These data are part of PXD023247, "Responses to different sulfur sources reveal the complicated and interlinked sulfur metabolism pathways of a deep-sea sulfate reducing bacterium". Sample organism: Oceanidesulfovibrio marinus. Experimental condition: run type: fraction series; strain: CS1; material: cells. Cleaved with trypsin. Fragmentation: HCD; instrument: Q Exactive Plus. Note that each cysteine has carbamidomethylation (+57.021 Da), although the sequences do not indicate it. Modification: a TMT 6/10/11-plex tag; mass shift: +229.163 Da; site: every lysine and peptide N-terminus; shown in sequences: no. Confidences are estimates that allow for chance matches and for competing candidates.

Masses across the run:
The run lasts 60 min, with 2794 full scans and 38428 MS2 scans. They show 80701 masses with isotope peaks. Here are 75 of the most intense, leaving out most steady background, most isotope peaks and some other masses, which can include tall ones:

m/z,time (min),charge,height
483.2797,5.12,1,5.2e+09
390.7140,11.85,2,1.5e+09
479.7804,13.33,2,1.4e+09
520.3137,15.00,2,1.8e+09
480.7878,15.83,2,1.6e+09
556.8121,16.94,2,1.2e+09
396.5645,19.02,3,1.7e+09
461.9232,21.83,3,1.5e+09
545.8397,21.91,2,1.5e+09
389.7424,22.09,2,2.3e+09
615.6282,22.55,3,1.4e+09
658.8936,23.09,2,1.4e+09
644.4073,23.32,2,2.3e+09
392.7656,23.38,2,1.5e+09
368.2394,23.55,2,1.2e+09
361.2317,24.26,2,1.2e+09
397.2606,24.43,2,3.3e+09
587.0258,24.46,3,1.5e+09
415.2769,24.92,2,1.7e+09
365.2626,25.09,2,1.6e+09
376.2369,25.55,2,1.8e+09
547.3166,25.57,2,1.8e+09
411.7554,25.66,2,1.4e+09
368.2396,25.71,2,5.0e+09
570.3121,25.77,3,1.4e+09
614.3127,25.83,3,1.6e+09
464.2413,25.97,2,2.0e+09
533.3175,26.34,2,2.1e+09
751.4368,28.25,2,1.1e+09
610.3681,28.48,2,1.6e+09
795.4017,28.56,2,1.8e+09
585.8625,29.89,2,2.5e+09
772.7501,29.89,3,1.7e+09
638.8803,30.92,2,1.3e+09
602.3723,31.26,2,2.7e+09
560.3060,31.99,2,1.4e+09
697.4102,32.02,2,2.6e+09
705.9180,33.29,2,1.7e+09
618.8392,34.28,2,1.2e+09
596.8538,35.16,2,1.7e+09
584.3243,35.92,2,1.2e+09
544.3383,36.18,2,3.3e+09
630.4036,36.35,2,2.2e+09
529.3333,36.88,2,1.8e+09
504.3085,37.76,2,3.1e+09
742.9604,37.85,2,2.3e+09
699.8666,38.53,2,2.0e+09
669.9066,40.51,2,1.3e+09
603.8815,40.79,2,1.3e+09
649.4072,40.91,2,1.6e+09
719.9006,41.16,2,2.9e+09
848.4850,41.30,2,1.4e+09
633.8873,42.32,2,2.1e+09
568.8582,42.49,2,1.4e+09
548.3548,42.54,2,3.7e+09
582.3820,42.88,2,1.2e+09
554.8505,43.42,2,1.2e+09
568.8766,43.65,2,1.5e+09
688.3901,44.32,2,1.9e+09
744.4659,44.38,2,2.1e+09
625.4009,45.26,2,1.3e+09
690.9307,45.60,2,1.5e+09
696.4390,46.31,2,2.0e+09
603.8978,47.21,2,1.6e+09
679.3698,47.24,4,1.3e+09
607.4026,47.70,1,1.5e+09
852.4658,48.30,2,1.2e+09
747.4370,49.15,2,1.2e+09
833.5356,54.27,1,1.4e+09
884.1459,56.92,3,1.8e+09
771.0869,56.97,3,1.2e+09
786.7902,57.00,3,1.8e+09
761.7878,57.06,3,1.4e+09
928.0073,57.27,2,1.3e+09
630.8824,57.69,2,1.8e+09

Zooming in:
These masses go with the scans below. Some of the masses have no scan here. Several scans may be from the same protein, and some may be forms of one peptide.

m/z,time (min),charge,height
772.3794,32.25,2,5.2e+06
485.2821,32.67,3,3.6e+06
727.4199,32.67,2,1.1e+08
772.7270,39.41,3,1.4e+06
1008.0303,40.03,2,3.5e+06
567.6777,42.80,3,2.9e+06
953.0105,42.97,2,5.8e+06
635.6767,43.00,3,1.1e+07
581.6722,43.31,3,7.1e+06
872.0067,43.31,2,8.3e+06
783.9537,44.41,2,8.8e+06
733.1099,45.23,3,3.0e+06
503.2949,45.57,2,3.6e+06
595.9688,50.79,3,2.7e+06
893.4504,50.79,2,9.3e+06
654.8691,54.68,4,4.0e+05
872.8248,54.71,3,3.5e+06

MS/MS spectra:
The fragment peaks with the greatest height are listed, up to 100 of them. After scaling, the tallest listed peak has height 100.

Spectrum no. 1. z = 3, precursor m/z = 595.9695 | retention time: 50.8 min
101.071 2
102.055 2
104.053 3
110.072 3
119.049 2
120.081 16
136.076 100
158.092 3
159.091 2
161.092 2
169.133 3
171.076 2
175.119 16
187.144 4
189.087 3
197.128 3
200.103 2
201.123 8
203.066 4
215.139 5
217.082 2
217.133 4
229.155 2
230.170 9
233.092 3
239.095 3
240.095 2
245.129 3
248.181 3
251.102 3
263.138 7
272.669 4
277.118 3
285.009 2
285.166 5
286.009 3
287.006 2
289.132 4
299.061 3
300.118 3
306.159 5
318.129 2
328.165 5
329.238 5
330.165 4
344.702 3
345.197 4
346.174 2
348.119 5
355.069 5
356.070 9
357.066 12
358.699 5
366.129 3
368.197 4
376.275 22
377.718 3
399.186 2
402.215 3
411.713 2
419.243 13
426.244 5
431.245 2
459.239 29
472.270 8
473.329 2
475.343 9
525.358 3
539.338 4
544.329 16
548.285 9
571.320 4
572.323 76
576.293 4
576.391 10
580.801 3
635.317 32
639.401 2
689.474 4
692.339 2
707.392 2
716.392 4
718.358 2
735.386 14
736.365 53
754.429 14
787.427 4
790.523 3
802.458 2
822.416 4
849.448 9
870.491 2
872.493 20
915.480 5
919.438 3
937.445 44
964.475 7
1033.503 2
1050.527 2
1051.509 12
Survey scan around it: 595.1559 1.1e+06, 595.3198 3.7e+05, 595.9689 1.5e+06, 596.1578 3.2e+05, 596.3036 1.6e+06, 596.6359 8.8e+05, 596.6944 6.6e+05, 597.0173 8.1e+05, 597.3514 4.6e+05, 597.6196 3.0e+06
Peak identities: 175.119 -> y1, 306.159 -> y2, 419.243 -> y3, 548.285 -> y4, 635.317 -> y5, 736.365 -> y6, 849.448 -> y7, 964.475 -> y8, 1051.509 -> y9, 345.197 -> b1, 459.239 -> b2, 572.323 -> b3, 735.386 -> b4, 822.416 -> b5, 937.445 -> b6, 1050.527 -> b7, 158.092 -> y1-NH3, 289.132 -> y2-NH3, 402.215 -> y3-NH3, 718.358 -> b4-NH3, 919.438 -> b6-H2O, 1033.503 -> b7-NH3, 431.245 -> a2, 544.329 -> a3, 707.392 -> a4, 161.092 -> int(TS-CO), 171.076 -> int(TS-H2O), 187.144 -> int(IT-CO), 189.087 -> int(TS), 197.128 -> int(IT-H2O), 203.066 -> int(SD), 215.139 -> int(IT), 217.082 -> int(SE), 233.092 -> int(YS-H2O), 251.102 -> int(YS), 300.118 -> int(TSE-H2O), 318.129 -> int(TSE), 330.165 -> int(DIT), 348.119 -> int(YSD-H2O), 366.129 -> int(YSD), 102.055 -> Imm-E, 104.053 -> Imm-M, 136.076 -> Imm-Y, 230.170 -> intact tag
Peptide call: DNIYSDITSELMR
Estimated probability: 99%
Source protein: diguanylate cyclase (DQK91_10450, A0A6P1ZFQ7)

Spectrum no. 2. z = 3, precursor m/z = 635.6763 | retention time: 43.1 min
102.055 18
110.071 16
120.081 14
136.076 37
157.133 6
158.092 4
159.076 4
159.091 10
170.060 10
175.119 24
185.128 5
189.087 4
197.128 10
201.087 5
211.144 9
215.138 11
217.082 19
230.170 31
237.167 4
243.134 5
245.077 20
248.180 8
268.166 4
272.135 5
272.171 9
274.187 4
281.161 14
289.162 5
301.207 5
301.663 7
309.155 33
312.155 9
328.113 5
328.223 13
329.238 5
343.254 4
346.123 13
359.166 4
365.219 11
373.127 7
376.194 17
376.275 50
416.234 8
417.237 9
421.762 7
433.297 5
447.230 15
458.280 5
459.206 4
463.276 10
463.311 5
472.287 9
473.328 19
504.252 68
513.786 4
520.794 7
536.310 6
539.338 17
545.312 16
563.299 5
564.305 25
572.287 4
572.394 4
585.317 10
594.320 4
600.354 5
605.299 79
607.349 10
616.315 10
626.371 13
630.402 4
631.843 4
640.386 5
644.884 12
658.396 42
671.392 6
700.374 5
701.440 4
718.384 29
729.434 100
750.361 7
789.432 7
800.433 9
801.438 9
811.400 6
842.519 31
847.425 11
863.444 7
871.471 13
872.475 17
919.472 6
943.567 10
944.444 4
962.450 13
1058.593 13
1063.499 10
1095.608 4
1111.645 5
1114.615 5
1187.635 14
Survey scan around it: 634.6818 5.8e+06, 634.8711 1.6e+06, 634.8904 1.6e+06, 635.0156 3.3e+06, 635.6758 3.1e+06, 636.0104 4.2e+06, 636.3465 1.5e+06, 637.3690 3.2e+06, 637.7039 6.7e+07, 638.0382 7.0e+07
Peak identities: 175.119 -> y1, 289.162 -> y2, 376.194 -> y3, 447.230 -> y4, 504.252 -> y5, 605.299 -> y6, 718.384 -> y7, 847.425 -> y8, 962.450 -> y9, 1063.499 -> y10, 329.238 -> b1, 458.280 -> b2, 545.312 -> b3, 658.396 -> b4, 729.434 -> b5, 842.519 -> b6, 943.567 -> b7, 1058.593 -> b8, 1187.635 -> b9, 158.092 -> y1-NH3, 272.135 -> y2-NH3, 359.166 -> y3-NH3, 700.374 -> y7-H2O, 944.444 -> y9-H2O, 640.386 -> b4-H2O, 630.402 -> a4, 701.440 -> a5, 157.133 -> int(LA-CO), 159.076 -> int(TG), 185.128 -> int(LA), 189.087 -> int(ES-CO), 197.128 -> int(LT-H2O), 215.138 -> int(LT), 217.082 -> int(ES), 243.134 -> int(EL), 245.077 -> int(DE), 328.113 -> int(TDE-H2O), 346.123 -> int(TDE), 459.206 -> int(LTDE), 102.055 -> Imm-E, 230.170 -> intact tag
Peptide call: VESLALTDELTGASNR
Estimated probability: 99%
Source protein: diguanylate cyclase (DQK91_10450, A0A6P1ZFQ7)
Probable second peptide in the scan: QELAEAIEYSYK, charge 3, m/z 634.68; its peaks: 376.275 -> y1, 539.338 -> y2, 600.354 -> b3, 626.371 -> y3, 671.392 -> b4, 789.432 -> y4, 800.433 -> b5, 871.471 -> b6

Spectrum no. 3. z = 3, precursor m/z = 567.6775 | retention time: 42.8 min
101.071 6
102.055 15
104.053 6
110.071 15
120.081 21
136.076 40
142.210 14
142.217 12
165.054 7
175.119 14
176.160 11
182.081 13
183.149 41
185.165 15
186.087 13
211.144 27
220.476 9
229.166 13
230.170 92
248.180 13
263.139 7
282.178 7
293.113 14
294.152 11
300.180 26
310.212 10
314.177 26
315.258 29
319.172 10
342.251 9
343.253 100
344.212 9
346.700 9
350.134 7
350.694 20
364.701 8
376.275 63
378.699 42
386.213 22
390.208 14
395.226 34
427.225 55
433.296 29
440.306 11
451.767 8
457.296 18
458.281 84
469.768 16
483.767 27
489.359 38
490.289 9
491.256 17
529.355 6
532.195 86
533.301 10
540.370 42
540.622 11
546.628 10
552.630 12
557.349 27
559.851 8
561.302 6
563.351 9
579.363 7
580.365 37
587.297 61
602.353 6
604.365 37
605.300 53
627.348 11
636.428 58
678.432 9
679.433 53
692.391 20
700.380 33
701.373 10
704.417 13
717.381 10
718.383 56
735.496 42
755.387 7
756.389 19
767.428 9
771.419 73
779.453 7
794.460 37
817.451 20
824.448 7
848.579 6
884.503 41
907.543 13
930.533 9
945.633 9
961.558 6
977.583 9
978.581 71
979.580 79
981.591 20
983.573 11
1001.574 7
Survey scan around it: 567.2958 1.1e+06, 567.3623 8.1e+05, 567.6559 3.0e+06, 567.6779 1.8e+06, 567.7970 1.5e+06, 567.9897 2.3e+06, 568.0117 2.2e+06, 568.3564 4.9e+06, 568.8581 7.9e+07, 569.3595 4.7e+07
Peak identities: 376.275 -> y1, 489.359 -> y2, 636.428 -> y3, 735.496 -> y4, 848.579 -> y5, 945.633 -> y6, 490.289 -> b2, 627.348 -> b3, 314.177 -> b3²⁺, 756.389 -> b4, 378.699 -> b4²⁺, 427.225 -> b5²⁺, 483.767 -> b6²⁺, 533.301 -> b7²⁺, 563.351 -> b3-CH4SO, 692.391 -> b4-CH4SO, 102.055 -> Imm-E, 104.053 -> Imm-M, 110.071 -> Imm-H, 120.081 -> Imm-F, 230.170 -> intact tag
Peptide call: M[Oxidation]LHEPIVFLK
Estimated probability: 98%
Source protein: Glutamyl-tRNA reductase (hemA, A0A6P1ZJA1)

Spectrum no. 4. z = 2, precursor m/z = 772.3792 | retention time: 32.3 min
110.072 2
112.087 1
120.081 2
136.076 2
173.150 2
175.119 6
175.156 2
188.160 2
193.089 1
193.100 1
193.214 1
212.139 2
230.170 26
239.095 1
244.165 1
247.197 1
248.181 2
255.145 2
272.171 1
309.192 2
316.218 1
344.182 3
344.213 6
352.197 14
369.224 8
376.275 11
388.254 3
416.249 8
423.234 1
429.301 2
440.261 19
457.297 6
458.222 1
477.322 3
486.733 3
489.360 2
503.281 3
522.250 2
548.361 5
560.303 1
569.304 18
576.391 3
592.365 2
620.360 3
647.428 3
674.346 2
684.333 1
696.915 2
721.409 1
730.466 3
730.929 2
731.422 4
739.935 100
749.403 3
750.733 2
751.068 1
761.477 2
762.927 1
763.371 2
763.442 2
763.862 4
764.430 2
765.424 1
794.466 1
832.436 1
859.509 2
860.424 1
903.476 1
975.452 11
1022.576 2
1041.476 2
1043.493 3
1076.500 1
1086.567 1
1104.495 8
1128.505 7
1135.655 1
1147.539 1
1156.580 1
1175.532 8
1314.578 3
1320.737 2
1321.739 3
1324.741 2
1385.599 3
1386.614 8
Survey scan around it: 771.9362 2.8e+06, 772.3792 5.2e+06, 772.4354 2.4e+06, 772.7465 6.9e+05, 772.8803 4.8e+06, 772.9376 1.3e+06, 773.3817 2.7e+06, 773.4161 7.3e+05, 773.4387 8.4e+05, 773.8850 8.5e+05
Peak identities: 175.119 -> y1, 272.171 -> y2, 369.224 -> y3, 440.261 -> y4, 569.304 -> y5, 684.333 -> y6, 1041.476 -> y9, 1128.505 -> y10, 416.249 -> b1, 503.281 -> b2, 560.303 -> b3, 674.346 -> b4, 860.424 -> b5, 975.452 -> b6, 1104.495 -> b7, 1175.532 -> b8, 255.145 -> y2-NH3, 352.197 -> y3-NH3, 423.234 -> y4-NH3, 388.254 -> a1, 832.436 -> a5, 1076.500 -> a7, 1147.539 -> a8, 763.371 -> precursor-H2O²⁺, 763.862 -> precursor-NH3²⁺, 112.087 -> Imm-R-NH3, 230.170 -> intact tag
Peptide call: WSGNWDEAPPR
Estimated probability: 99%
Source protein: ABC transporter substrate-binding protein (DQK91_00805, A0A6P1ZPN6)

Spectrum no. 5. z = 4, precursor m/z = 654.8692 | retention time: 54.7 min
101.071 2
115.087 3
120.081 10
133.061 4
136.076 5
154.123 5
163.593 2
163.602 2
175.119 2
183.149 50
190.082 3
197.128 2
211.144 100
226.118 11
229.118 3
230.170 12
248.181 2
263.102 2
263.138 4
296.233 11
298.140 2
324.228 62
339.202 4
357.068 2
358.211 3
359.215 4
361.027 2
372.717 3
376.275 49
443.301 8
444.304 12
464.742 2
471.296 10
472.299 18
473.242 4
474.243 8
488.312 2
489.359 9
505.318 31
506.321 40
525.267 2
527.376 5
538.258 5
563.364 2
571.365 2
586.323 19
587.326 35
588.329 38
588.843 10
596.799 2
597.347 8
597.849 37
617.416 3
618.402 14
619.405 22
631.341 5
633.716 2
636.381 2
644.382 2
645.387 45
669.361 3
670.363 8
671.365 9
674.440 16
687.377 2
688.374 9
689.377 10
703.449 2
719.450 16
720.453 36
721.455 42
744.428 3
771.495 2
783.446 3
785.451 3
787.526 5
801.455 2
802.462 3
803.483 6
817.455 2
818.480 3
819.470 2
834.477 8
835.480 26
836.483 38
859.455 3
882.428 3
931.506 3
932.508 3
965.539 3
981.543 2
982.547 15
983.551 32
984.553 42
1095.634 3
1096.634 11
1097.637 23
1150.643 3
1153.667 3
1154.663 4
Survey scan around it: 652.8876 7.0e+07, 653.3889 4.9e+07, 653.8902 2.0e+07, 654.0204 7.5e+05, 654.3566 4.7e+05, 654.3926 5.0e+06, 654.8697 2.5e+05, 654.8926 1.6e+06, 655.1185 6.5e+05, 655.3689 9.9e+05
Peak identities: 376.275 -> y1, 489.359 -> y2, 617.416 -> y3, 674.440 -> y4, 787.526 -> y5, 563.364 -> y8²⁺, 631.341 -> b4, 744.428 -> b5, 859.455 -> b6, 506.321 -> y7-NH3²⁺, 984.553 -> y16-H2O²⁺, 101.071 -> Imm-Q, 230.170 -> intact tag
Peptide call: VACALDSM[Oxidation]VLGEPQILGQLK
Estimated probability: 90%
Source protein: Glutamyl-tRNA reductase (hemA, A0A6P1ZJA1)

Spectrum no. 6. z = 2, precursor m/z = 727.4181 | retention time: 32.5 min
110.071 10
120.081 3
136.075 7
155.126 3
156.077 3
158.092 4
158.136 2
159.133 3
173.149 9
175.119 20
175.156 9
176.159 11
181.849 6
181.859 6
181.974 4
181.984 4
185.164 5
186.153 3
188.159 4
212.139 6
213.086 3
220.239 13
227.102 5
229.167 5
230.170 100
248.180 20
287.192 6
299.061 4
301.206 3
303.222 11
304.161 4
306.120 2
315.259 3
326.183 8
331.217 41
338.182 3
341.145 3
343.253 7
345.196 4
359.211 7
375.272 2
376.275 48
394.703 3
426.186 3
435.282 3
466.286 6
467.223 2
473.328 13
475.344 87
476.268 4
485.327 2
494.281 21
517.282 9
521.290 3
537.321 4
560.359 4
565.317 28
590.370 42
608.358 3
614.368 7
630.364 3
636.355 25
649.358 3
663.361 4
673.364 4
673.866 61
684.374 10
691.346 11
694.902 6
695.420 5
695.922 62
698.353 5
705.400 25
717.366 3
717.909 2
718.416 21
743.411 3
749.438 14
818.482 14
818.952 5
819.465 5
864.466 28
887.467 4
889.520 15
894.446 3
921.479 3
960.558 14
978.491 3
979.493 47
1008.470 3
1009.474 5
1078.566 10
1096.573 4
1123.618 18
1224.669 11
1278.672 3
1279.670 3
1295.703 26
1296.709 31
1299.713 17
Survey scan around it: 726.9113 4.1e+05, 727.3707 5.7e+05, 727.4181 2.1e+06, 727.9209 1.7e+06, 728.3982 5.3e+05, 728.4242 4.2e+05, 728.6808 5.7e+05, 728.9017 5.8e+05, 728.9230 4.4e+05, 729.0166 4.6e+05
Peak identities: 376.275 -> y1, 475.344 -> y2, 590.370 -> y3, 705.400 -> y4, 818.482 -> y5, 889.520 -> y6, 960.558 -> y7, 1123.618 -> y8, 331.217 -> b1, 494.281 -> b2, 565.317 -> b3, 636.355 -> b4, 749.438 -> b5, 864.466 -> b6, 979.493 -> b7, 1078.566 -> b8, 476.268 -> b2-H2O, 303.222 -> a1, 466.286 -> a2, 537.321 -> a3, 608.358 -> a4, 718.416 -> precursor-H2O²⁺, 136.075 -> Imm-Y, 230.170 -> intact tag
Peptide call: TYAALDDVK
Estimated probability: 99%
Source protein: ABC transporter substrate-binding protein (DQK91_00805, A0A6P1ZPN6)

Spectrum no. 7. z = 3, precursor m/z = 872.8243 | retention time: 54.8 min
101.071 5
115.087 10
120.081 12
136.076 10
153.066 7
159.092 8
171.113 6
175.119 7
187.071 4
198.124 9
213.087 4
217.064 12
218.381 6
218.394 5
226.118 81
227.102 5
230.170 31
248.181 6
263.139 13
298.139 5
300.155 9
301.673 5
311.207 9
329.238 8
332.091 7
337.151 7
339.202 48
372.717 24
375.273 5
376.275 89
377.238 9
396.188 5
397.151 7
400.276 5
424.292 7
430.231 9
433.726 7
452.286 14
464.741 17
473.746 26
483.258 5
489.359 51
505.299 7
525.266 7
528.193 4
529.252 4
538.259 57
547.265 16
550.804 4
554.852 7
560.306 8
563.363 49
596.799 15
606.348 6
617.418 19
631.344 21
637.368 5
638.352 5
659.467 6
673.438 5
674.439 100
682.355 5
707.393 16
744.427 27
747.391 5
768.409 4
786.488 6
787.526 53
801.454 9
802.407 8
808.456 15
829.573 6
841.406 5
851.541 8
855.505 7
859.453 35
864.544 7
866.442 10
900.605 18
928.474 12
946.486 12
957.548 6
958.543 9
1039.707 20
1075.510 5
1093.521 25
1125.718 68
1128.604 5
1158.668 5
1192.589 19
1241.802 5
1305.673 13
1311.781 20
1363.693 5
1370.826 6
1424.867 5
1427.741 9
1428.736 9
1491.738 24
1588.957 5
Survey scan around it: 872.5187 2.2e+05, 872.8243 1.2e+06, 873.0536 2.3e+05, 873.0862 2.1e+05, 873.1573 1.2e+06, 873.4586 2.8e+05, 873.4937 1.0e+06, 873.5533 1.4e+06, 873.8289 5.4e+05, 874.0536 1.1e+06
Same neutral mass as scan 5, at another charge and at about the same time. Shared peaks include that scan's b5, b6, y1, y2, y3, y4, y5 and y8²⁺.
Peak identities: 376.275 -> y1, 489.359 -> y2, 617.418 -> y3, 674.439 -> y4, 787.526 -> y5, 900.605 -> y6, 1125.718 -> y8, 563.363 -> y8²⁺, 1311.781 -> y10, 1424.867 -> y11, 329.238 -> b1, 400.276 -> b2, 560.306 -> b3, 631.344 -> b4, 744.427 -> b5, 859.453 -> b6, 946.486 -> b7, 1093.521 -> b8, 1192.589 -> b9, 1305.673 -> b10, 1491.738 -> b12, 554.852 -> y8-NH3²⁺, 928.474 -> b7-H2O, 1075.510 -> b8-H2O, 1427.741 -> b12-CH4SO, 171.113 -> int(LG), 187.071 -> int(GE), 198.124 -> int(PQ-CO), 226.118 -> int(PQ), 227.102 -> int(EP), 300.155 -> int(ALD), 339.202 -> int(PQI), 452.286 -> int(PQIL), 637.368 -> int(PQILGQ), 101.071 -> Imm-Q, 230.170 -> intact tag, 1428.736 -> b12-CH4SO+i
Peptide call: VACALDSM[Oxidation]VLGEPQILGQLK
Estimated probability: 99%
Source protein: Glutamyl-tRNA reductase (hemA, A0A6P1ZJA1)

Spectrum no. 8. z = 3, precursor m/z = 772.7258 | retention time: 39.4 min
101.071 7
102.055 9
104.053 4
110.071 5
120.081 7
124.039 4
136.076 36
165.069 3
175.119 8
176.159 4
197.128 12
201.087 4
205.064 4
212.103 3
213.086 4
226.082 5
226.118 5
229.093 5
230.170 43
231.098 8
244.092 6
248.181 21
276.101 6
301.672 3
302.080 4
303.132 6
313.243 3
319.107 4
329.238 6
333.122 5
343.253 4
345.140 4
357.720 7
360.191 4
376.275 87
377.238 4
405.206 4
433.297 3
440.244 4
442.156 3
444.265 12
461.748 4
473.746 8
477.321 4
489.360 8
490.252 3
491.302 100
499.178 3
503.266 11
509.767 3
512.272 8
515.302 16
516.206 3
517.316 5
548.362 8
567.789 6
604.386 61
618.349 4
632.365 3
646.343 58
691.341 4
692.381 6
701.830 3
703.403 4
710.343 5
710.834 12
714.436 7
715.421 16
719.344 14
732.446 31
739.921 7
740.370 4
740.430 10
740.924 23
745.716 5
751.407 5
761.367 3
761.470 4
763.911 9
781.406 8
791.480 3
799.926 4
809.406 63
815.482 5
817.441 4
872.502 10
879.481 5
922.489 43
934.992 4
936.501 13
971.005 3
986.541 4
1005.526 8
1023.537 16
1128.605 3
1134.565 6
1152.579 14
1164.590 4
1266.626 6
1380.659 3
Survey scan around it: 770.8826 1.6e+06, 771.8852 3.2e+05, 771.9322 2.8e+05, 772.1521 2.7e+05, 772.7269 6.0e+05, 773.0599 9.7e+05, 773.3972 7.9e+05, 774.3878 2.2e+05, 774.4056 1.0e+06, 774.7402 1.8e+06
Peak identities: 376.275 -> y1, 491.302 -> y2, 604.386 -> y3, 732.446 -> y4, 879.481 -> y5, 440.244 -> y5²⁺, 936.501 -> y6, 1164.590 -> y8, 329.238 -> b1, 444.265 -> b2, 515.302 -> b3, 646.343 -> b4, 809.406 -> b5, 922.489 -> b6, 1023.537 -> b7, 1152.579 -> b8, 1266.626 -> b9, 1380.659 -> b10, 714.436 -> y4-H2O, 715.421 -> y4-NH3, 357.720 -> y4-H2O²⁺, 815.482 -> y5-CH4SO, 872.502 -> y6-CH4SO, 986.541 -> y7-CH4SO, 1005.526 -> b7-H2O, 1134.565 -> b8-H2O, 618.349 -> a4, 781.406 -> a5, 205.064 -> int(GM[Oxidation]), 213.086 -> int(TE-H2O), 226.082 -> int(EN-H2O), 229.093 -> int(NN), 231.098 -> int(TE), 244.092 -> int(EN), 276.101 -> int(M[Oxidation]Q), 319.107 -> int(NGM[Oxidation]), 333.122 -> int(GM[Oxidation]Q), 345.140 -> int(TEN), 101.071 -> Imm-Q, 102.055 -> Imm-E, 104.053 -> Imm-M, 136.076 -> Imm-Y, 230.170 -> intact tag
Peptide call: VDAMYLTENNGM[Oxidation]QLDK
Estimated probability: 99%
Source protein: ABC transporter substrate-binding protein (DQK91_00805, A0A6P1ZPN6)

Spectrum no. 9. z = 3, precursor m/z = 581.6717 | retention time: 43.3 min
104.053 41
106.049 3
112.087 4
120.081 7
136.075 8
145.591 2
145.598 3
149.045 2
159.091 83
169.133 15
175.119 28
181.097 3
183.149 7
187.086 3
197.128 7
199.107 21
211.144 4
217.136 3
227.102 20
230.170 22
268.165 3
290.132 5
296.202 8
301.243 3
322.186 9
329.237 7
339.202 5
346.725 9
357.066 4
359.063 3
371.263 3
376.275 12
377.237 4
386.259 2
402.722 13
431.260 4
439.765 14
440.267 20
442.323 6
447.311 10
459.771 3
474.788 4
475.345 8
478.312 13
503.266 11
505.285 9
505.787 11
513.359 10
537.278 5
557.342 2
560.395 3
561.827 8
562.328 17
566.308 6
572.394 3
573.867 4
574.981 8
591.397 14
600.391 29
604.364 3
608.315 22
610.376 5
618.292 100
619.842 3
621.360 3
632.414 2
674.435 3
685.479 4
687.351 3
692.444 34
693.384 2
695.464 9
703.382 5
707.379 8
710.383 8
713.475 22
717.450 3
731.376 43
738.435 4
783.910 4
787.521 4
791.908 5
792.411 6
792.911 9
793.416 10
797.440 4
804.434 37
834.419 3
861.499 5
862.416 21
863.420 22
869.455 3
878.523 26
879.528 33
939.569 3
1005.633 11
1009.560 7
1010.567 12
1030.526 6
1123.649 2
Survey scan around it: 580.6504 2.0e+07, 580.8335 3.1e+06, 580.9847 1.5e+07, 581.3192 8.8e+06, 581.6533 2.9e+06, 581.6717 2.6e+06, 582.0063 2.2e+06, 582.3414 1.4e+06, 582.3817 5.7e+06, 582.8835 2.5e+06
Peak identities: 175.119 -> y1, 537.278 -> y4, 608.315 -> y5, 707.379 -> y6, 804.434 -> y7, 402.722 -> y7²⁺, 1030.526 -> y9, 329.237 -> b1, 442.323 -> b2, 513.359 -> b3, 600.391 -> b4, 713.475 -> b5, 939.569 -> b7, 695.464 -> b5-H2O, 301.243 -> a1, 572.394 -> a4, 685.479 -> a5, 112.087 -> Imm-R-NH3, 136.075 -> Imm-Y, 230.170 -> intact tag
Peptide call: VIASLPEPVAAQYR
Estimated probability: 99%
Source protein: Tetratricopeptide repeat protein (E8L03_18145, A0ABX6NKH8)

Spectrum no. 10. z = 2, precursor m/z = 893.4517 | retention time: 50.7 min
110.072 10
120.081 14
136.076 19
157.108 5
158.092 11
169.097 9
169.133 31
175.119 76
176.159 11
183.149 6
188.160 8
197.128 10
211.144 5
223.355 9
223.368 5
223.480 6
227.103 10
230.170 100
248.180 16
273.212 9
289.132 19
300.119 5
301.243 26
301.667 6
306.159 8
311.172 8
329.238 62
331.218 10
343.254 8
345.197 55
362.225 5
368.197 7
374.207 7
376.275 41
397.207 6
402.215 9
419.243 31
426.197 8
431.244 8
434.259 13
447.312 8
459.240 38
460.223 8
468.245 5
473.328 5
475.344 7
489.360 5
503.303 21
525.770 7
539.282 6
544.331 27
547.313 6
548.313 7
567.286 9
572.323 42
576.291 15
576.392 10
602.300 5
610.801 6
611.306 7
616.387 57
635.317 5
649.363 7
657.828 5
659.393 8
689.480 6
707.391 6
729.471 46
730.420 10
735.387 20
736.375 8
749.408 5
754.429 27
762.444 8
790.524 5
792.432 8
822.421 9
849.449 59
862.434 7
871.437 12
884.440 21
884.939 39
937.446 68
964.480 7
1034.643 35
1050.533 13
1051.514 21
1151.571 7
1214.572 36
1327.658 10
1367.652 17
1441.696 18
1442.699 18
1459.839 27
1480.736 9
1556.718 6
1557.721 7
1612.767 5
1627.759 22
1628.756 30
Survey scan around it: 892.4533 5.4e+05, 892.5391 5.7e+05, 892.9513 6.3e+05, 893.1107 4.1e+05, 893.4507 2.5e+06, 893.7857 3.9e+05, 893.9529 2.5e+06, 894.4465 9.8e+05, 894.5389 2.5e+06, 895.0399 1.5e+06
The same neutral mass as scan 1, in a different charge state and at about the same time. The peaks in common include scan 1's b7, y1, y2, y3, y5, y7, y8 and y9.
Peak identities: 175.119 -> y1, 306.159 -> y2, 419.243 -> y3, 635.317 -> y5, 849.449 -> y7, 964.480 -> y8, 1051.514 -> y9, 1214.572 -> y10, 1327.658 -> y11, 1441.696 -> y12, 345.197 -> b1, 459.240 -> b2, 572.323 -> b3, 735.387 -> b4, 822.421 -> b5, 937.446 -> b6, 1050.533 -> b7, 1151.571 -> b8, 1367.652 -> b10, 1480.736 -> b11, 157.108 -> y1-H2O, 158.092 -> y1-NH3, 289.132 -> y2-NH3, 402.215 -> y3-NH3, 431.244 -> a2, 544.331 -> a3, 707.391 -> a4, 884.440 -> precursor-H2O²⁺, 884.939 -> precursor-NH3²⁺, 136.076 -> Imm-Y, 230.170 -> intact tag, 1442.699 -> y12+i
Peptide call: DNIYSDITSELMR
Estimated probability: 99%
Source protein: diguanylate cyclase (DQK91_10450, A0A6P1ZFQ7)

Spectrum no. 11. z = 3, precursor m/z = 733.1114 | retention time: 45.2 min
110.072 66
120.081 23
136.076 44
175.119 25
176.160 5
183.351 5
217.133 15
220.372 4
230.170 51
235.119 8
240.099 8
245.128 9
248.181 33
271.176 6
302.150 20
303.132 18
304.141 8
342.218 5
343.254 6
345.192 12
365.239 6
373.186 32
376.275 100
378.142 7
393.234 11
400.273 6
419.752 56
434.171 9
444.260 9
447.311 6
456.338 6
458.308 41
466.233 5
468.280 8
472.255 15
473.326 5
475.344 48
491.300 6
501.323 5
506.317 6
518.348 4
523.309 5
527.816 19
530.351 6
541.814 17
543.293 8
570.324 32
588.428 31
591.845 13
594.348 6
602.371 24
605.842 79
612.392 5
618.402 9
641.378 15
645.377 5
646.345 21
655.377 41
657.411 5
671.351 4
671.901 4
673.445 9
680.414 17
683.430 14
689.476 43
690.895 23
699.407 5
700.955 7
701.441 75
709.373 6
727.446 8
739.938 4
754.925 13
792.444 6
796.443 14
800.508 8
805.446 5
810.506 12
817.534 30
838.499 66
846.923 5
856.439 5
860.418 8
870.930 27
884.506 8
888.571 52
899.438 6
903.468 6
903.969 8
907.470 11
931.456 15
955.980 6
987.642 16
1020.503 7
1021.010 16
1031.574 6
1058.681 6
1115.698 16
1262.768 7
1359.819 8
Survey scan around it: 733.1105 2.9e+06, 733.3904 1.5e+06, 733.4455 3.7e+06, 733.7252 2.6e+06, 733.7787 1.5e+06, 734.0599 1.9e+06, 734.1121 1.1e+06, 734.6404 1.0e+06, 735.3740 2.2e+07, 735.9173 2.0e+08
Peak identities: 376.275 -> y1, 475.344 -> y2, 588.428 -> y3, 689.476 -> y4, 817.534 -> y5, 888.571 -> y6, 987.642 -> y7, 1058.681 -> y8, 1115.698 -> y9, 1262.768 -> y10, 1359.819 -> y11, 680.414 -> y11²⁺, 400.273 -> b2, 501.323 -> b3, 602.371 -> b4, 701.441 -> b5, 838.499 -> b6, 419.752 -> b6²⁺, 468.280 -> b7²⁺, 541.814 -> b8²⁺, 570.324 -> b9²⁺, 605.842 -> b10²⁺, 655.377 -> b11²⁺, 690.895 -> b12²⁺, 754.925 -> b13²⁺, 805.446 -> b14²⁺, 800.508 -> y5-NH3, 671.901 -> y11-NH3²⁺, 739.938 -> y12-H2O²⁺, 683.430 -> b5-H2O, 796.443 -> b14-H2O²⁺, 473.326 -> a3, 673.445 -> a5, 810.506 -> a6, 217.133 -> int(PF-CO), 235.119 -> int(HP), 245.128 -> int(PF), 302.150 -> int(PFG), 373.186 -> int(PFGA), 472.255 -> int(PFGAV), 543.293 -> int(PFGAVA), 110.072 -> Imm-H, 120.081 -> Imm-F, 230.170 -> intact tag
Peptide call: GITTVHPFGAVAQTLVK
Estimated probability: 99%
Source protein: Tetratricopeptide repeat protein (E8L03_18145, A0ABX6NKH8)

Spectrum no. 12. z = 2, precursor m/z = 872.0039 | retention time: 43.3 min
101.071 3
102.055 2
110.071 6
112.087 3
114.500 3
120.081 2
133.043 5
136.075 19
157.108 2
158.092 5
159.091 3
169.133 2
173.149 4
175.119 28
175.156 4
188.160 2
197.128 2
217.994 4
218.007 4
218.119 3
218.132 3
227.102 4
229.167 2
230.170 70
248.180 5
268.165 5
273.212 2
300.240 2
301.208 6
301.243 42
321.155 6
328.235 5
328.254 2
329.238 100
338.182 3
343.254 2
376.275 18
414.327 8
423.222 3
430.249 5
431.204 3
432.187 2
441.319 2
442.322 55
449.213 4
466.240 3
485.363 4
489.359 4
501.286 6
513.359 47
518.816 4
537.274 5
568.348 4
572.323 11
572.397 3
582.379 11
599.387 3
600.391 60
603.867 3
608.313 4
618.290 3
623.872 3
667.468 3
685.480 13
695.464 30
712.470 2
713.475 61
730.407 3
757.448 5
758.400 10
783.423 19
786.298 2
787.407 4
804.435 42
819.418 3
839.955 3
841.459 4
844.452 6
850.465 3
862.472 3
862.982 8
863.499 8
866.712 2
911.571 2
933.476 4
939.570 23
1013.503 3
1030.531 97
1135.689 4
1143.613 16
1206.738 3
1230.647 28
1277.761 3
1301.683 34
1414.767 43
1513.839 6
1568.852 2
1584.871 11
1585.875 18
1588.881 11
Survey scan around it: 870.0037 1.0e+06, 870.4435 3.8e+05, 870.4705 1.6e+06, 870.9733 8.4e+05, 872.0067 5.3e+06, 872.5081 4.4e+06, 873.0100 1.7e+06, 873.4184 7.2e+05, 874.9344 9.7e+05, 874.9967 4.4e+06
Same neutral mass as scan 9, in a different charge state and at about the same time. Shared peaks include that scan's b4, b5, b7, y1, y4, y5, y7 and y9.
Peak identities: 175.119 -> y1, 338.182 -> y2, 466.240 -> y3, 537.274 -> y4, 608.313 -> y5, 804.435 -> y7, 933.476 -> y8, 1030.531 -> y9, 1143.613 -> y10, 1230.647 -> y11, 1301.683 -> y12, 1414.767 -> y13, 329.238 -> b1, 442.322 -> b2, 513.359 -> b3, 600.391 -> b4, 713.475 -> b5, 939.570 -> b7, 1135.689 -> b9, 1206.738 -> b10, 1277.761 -> b11, 157.108 -> y1-H2O, 158.092 -> y1-NH3, 321.155 -> y2-NH3, 449.213 -> y3-NH3, 787.407 -> y7-NH3, 1013.503 -> y9-NH3, 582.379 -> b4-H2O, 695.464 -> b5-H2O, 301.243 -> a1, 414.327 -> a2, 485.363 -> a3, 572.397 -> a4, 685.480 -> a5, 911.571 -> a7, 169.133 -> int(PV-CO), 197.128 -> int(PV), 227.102 -> int(PE), 268.165 -> int(PVA), 423.222 -> int(PEPV), 101.071 -> Imm-Q, 102.055 -> Imm-E, 112.087 -> Imm-R-NH3, 136.075 -> Imm-Y, 230.170 -> intact tag
Peptide call: VIASLPEPVAAQYR
Estimated probability: 99%
Source protein: Tetratricopeptide repeat protein (E8L03_18145, A0ABX6NKH8)

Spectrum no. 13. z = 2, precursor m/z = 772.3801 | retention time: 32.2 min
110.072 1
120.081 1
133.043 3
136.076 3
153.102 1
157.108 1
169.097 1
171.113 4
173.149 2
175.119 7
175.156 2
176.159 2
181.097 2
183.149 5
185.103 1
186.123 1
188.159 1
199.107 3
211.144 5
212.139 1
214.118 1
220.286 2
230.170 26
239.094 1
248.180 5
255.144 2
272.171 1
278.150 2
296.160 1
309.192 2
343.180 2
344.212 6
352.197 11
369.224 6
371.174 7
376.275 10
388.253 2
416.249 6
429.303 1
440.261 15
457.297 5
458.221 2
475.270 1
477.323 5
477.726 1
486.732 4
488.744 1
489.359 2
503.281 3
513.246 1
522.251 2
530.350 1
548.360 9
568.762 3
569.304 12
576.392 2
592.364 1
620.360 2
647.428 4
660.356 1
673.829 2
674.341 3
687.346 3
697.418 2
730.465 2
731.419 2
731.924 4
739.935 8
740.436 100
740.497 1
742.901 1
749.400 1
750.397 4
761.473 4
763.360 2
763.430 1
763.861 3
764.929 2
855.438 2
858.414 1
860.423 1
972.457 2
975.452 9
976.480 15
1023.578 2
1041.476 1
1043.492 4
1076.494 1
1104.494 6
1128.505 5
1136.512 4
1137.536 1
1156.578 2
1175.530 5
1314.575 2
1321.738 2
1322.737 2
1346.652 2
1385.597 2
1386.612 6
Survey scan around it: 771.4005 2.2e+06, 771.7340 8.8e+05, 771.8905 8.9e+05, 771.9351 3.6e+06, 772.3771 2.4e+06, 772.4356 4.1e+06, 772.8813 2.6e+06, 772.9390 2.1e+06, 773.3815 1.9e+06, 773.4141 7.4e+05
The same precursor as scan 4 and at about the same time. Recurring here: that scan's b8, y1, y2, y3, y4, y5, y9 and y10.
Peak identities: 175.119 -> y1, 272.171 -> y2, 369.224 -> y3, 440.261 -> y4, 569.304 -> y5, 1041.476 -> y9, 1128.505 -> y10, 416.249 -> b1, 503.281 -> b2, 674.341 -> b4, 860.423 -> b5, 975.452 -> b6, 1104.494 -> b7, 1175.530 -> b8, 157.108 -> y1-H2O, 255.144 -> y2-NH3, 352.197 -> y3-NH3, 388.253 -> a1, 1076.494 -> a7, 763.861 -> precursor-NH3²⁺, 230.170 -> intact tag
Peptide call: WSGNWDEAPPR
Estimated probability: 99%
Source protein: ABC transporter substrate-binding protein (DQK91_00805, A0A6P1ZPN6)

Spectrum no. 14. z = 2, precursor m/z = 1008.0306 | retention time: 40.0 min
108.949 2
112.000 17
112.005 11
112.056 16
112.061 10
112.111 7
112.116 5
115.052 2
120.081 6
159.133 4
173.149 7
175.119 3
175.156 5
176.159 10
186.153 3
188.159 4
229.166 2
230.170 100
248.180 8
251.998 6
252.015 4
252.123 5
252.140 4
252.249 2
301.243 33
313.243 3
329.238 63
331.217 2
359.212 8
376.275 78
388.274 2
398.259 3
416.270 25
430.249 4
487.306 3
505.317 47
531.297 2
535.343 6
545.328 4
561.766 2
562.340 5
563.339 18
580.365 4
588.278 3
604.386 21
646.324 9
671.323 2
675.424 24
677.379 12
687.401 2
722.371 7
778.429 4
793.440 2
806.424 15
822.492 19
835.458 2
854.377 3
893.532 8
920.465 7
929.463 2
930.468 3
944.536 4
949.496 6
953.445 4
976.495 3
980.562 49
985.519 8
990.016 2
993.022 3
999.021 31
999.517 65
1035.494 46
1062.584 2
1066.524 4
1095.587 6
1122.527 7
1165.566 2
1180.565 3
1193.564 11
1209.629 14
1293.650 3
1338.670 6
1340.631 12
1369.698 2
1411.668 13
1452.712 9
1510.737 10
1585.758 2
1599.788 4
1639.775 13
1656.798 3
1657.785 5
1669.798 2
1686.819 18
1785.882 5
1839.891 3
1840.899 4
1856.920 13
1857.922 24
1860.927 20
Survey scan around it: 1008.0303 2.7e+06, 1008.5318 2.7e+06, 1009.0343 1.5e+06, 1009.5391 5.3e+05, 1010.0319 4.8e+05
Peak identities: 376.275 -> y1, 505.317 -> y2, 604.386 -> y3, 675.424 -> y4, 822.492 -> y5, 893.532 -> y6, 980.562 -> y7, 1095.587 -> y8, 1209.629 -> y9, 1338.670 -> y10, 1452.712 -> y11, 1599.788 -> y12, 1686.819 -> y13, 329.238 -> b1, 416.270 -> b2, 563.339 -> b3, 677.379 -> b4, 806.424 -> b5, 920.465 -> b6, 1035.494 -> b7, 1122.527 -> b8, 1193.564 -> b9, 1340.631 -> b10, 1411.668 -> b11, 1510.737 -> b12, 1639.775 -> b13, 487.306 -> y2-H2O, 1669.798 -> y13-NH3, 398.259 -> b2-H2O, 545.328 -> b3-H2O, 301.243 -> a1, 388.274 -> a2, 535.343 -> a3, 778.429 -> a5, 1165.566 -> a9, 999.021 -> precursor-H2O²⁺, 999.517 -> precursor-NH3²⁺, 120.081 -> Imm-F, 230.170 -> intact tag
Peptide call: VSFNENDSAFAVEK
Estimated probability: 99%
Source protein: Tetratricopeptide repeat protein (E8L03_18145, A0ABX6NKH8)

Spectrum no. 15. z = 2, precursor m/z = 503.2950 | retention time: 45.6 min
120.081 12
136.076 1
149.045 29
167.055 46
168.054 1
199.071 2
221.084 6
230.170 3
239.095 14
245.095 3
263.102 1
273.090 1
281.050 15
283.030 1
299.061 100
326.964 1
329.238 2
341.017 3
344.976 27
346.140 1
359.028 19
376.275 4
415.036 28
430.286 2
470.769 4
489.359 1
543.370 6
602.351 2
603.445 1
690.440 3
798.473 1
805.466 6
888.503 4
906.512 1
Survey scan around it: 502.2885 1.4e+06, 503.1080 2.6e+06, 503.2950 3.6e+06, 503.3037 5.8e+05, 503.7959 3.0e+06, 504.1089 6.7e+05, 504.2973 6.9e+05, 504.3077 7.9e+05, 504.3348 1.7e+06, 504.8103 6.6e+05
Peak identities: none made
Peptide call: not identified

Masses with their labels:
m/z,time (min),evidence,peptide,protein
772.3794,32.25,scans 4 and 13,WSGNWDEAPPR,ABC transporter substrate-binding protein (A0A6P1ZPN6)
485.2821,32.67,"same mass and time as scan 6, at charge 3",TYAALDDVK,ABC transporter substrate-binding protein (A0A6P1ZPN6)
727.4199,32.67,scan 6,TYAALDDVK,ABC transporter substrate-binding protein (A0A6P1ZPN6)
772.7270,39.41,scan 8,VDAMYLTENNGM[Oxidation]QLDK,ABC transporter substrate-binding protein (A0A6P1ZPN6)
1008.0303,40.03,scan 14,VSFNENDSAFAVEK,Tetratricopeptide repeat protein (A0ABX6NKH8)
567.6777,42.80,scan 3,M[Oxidation]LHEPIVFLK,hemA
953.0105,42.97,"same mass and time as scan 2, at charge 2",VESLALTDELTGASNR,diguanylate cyclase (A0A6P1ZFQ7)
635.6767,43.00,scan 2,VESLALTDELTGASNR,diguanylate cyclase (A0A6P1ZFQ7)
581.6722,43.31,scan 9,VIASLPEPVAAQYR,Tetratricopeptide repeat protein (A0ABX6NKH8)
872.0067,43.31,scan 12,VIASLPEPVAAQYR,Tetratricopeptide repeat protein (A0ABX6NKH8)
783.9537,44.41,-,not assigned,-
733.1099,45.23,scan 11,GITTVHPFGAVAQTLVK,Tetratricopeptide repeat protein (A0ABX6NKH8)
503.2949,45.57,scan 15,not assigned,-
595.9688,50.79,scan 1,DNIYSDITSELMR,diguanylate cyclase (A0A6P1ZFQ7)
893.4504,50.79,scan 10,DNIYSDITSELMR,diguanylate cyclase (A0A6P1ZFQ7)
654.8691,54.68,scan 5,VACALDSM[Oxidation]VLGEPQILGQLK,hemA
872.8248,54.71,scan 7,VACALDSM[Oxidation]VLGEPQILGQLK,hemA

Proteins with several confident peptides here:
- Scans 1, 2 and 10: 2 peptides of diguanylate cyclase (DQK91_10450, A0A6P1ZFQ7). These scans cover residues 56-68 and 323-338 of its 496 residues.
- Scans 3, 5 and 7: 2 peptides of Glutamyl-tRNA reductase (hemA, A0A6P1ZJA1). These scans cover residues 116-135 and 407-416 of its 478 residues.
- Scans 4, 6, 8 and 13: 3 peptides of ABC transporter substrate-binding protein (DQK91_00805, A0A6P1ZPN6). These scans cover residues 114-124, 225-233 and 272-287 of its 393 residues.
- Scans 9, 11, 12 and 14: 3 peptides of Tetratricopeptide repeat protein (E8L03_18145, A0ABX6NKH8). These scans cover residues 132-145, 250-263 and 400-416 of its 512 residues.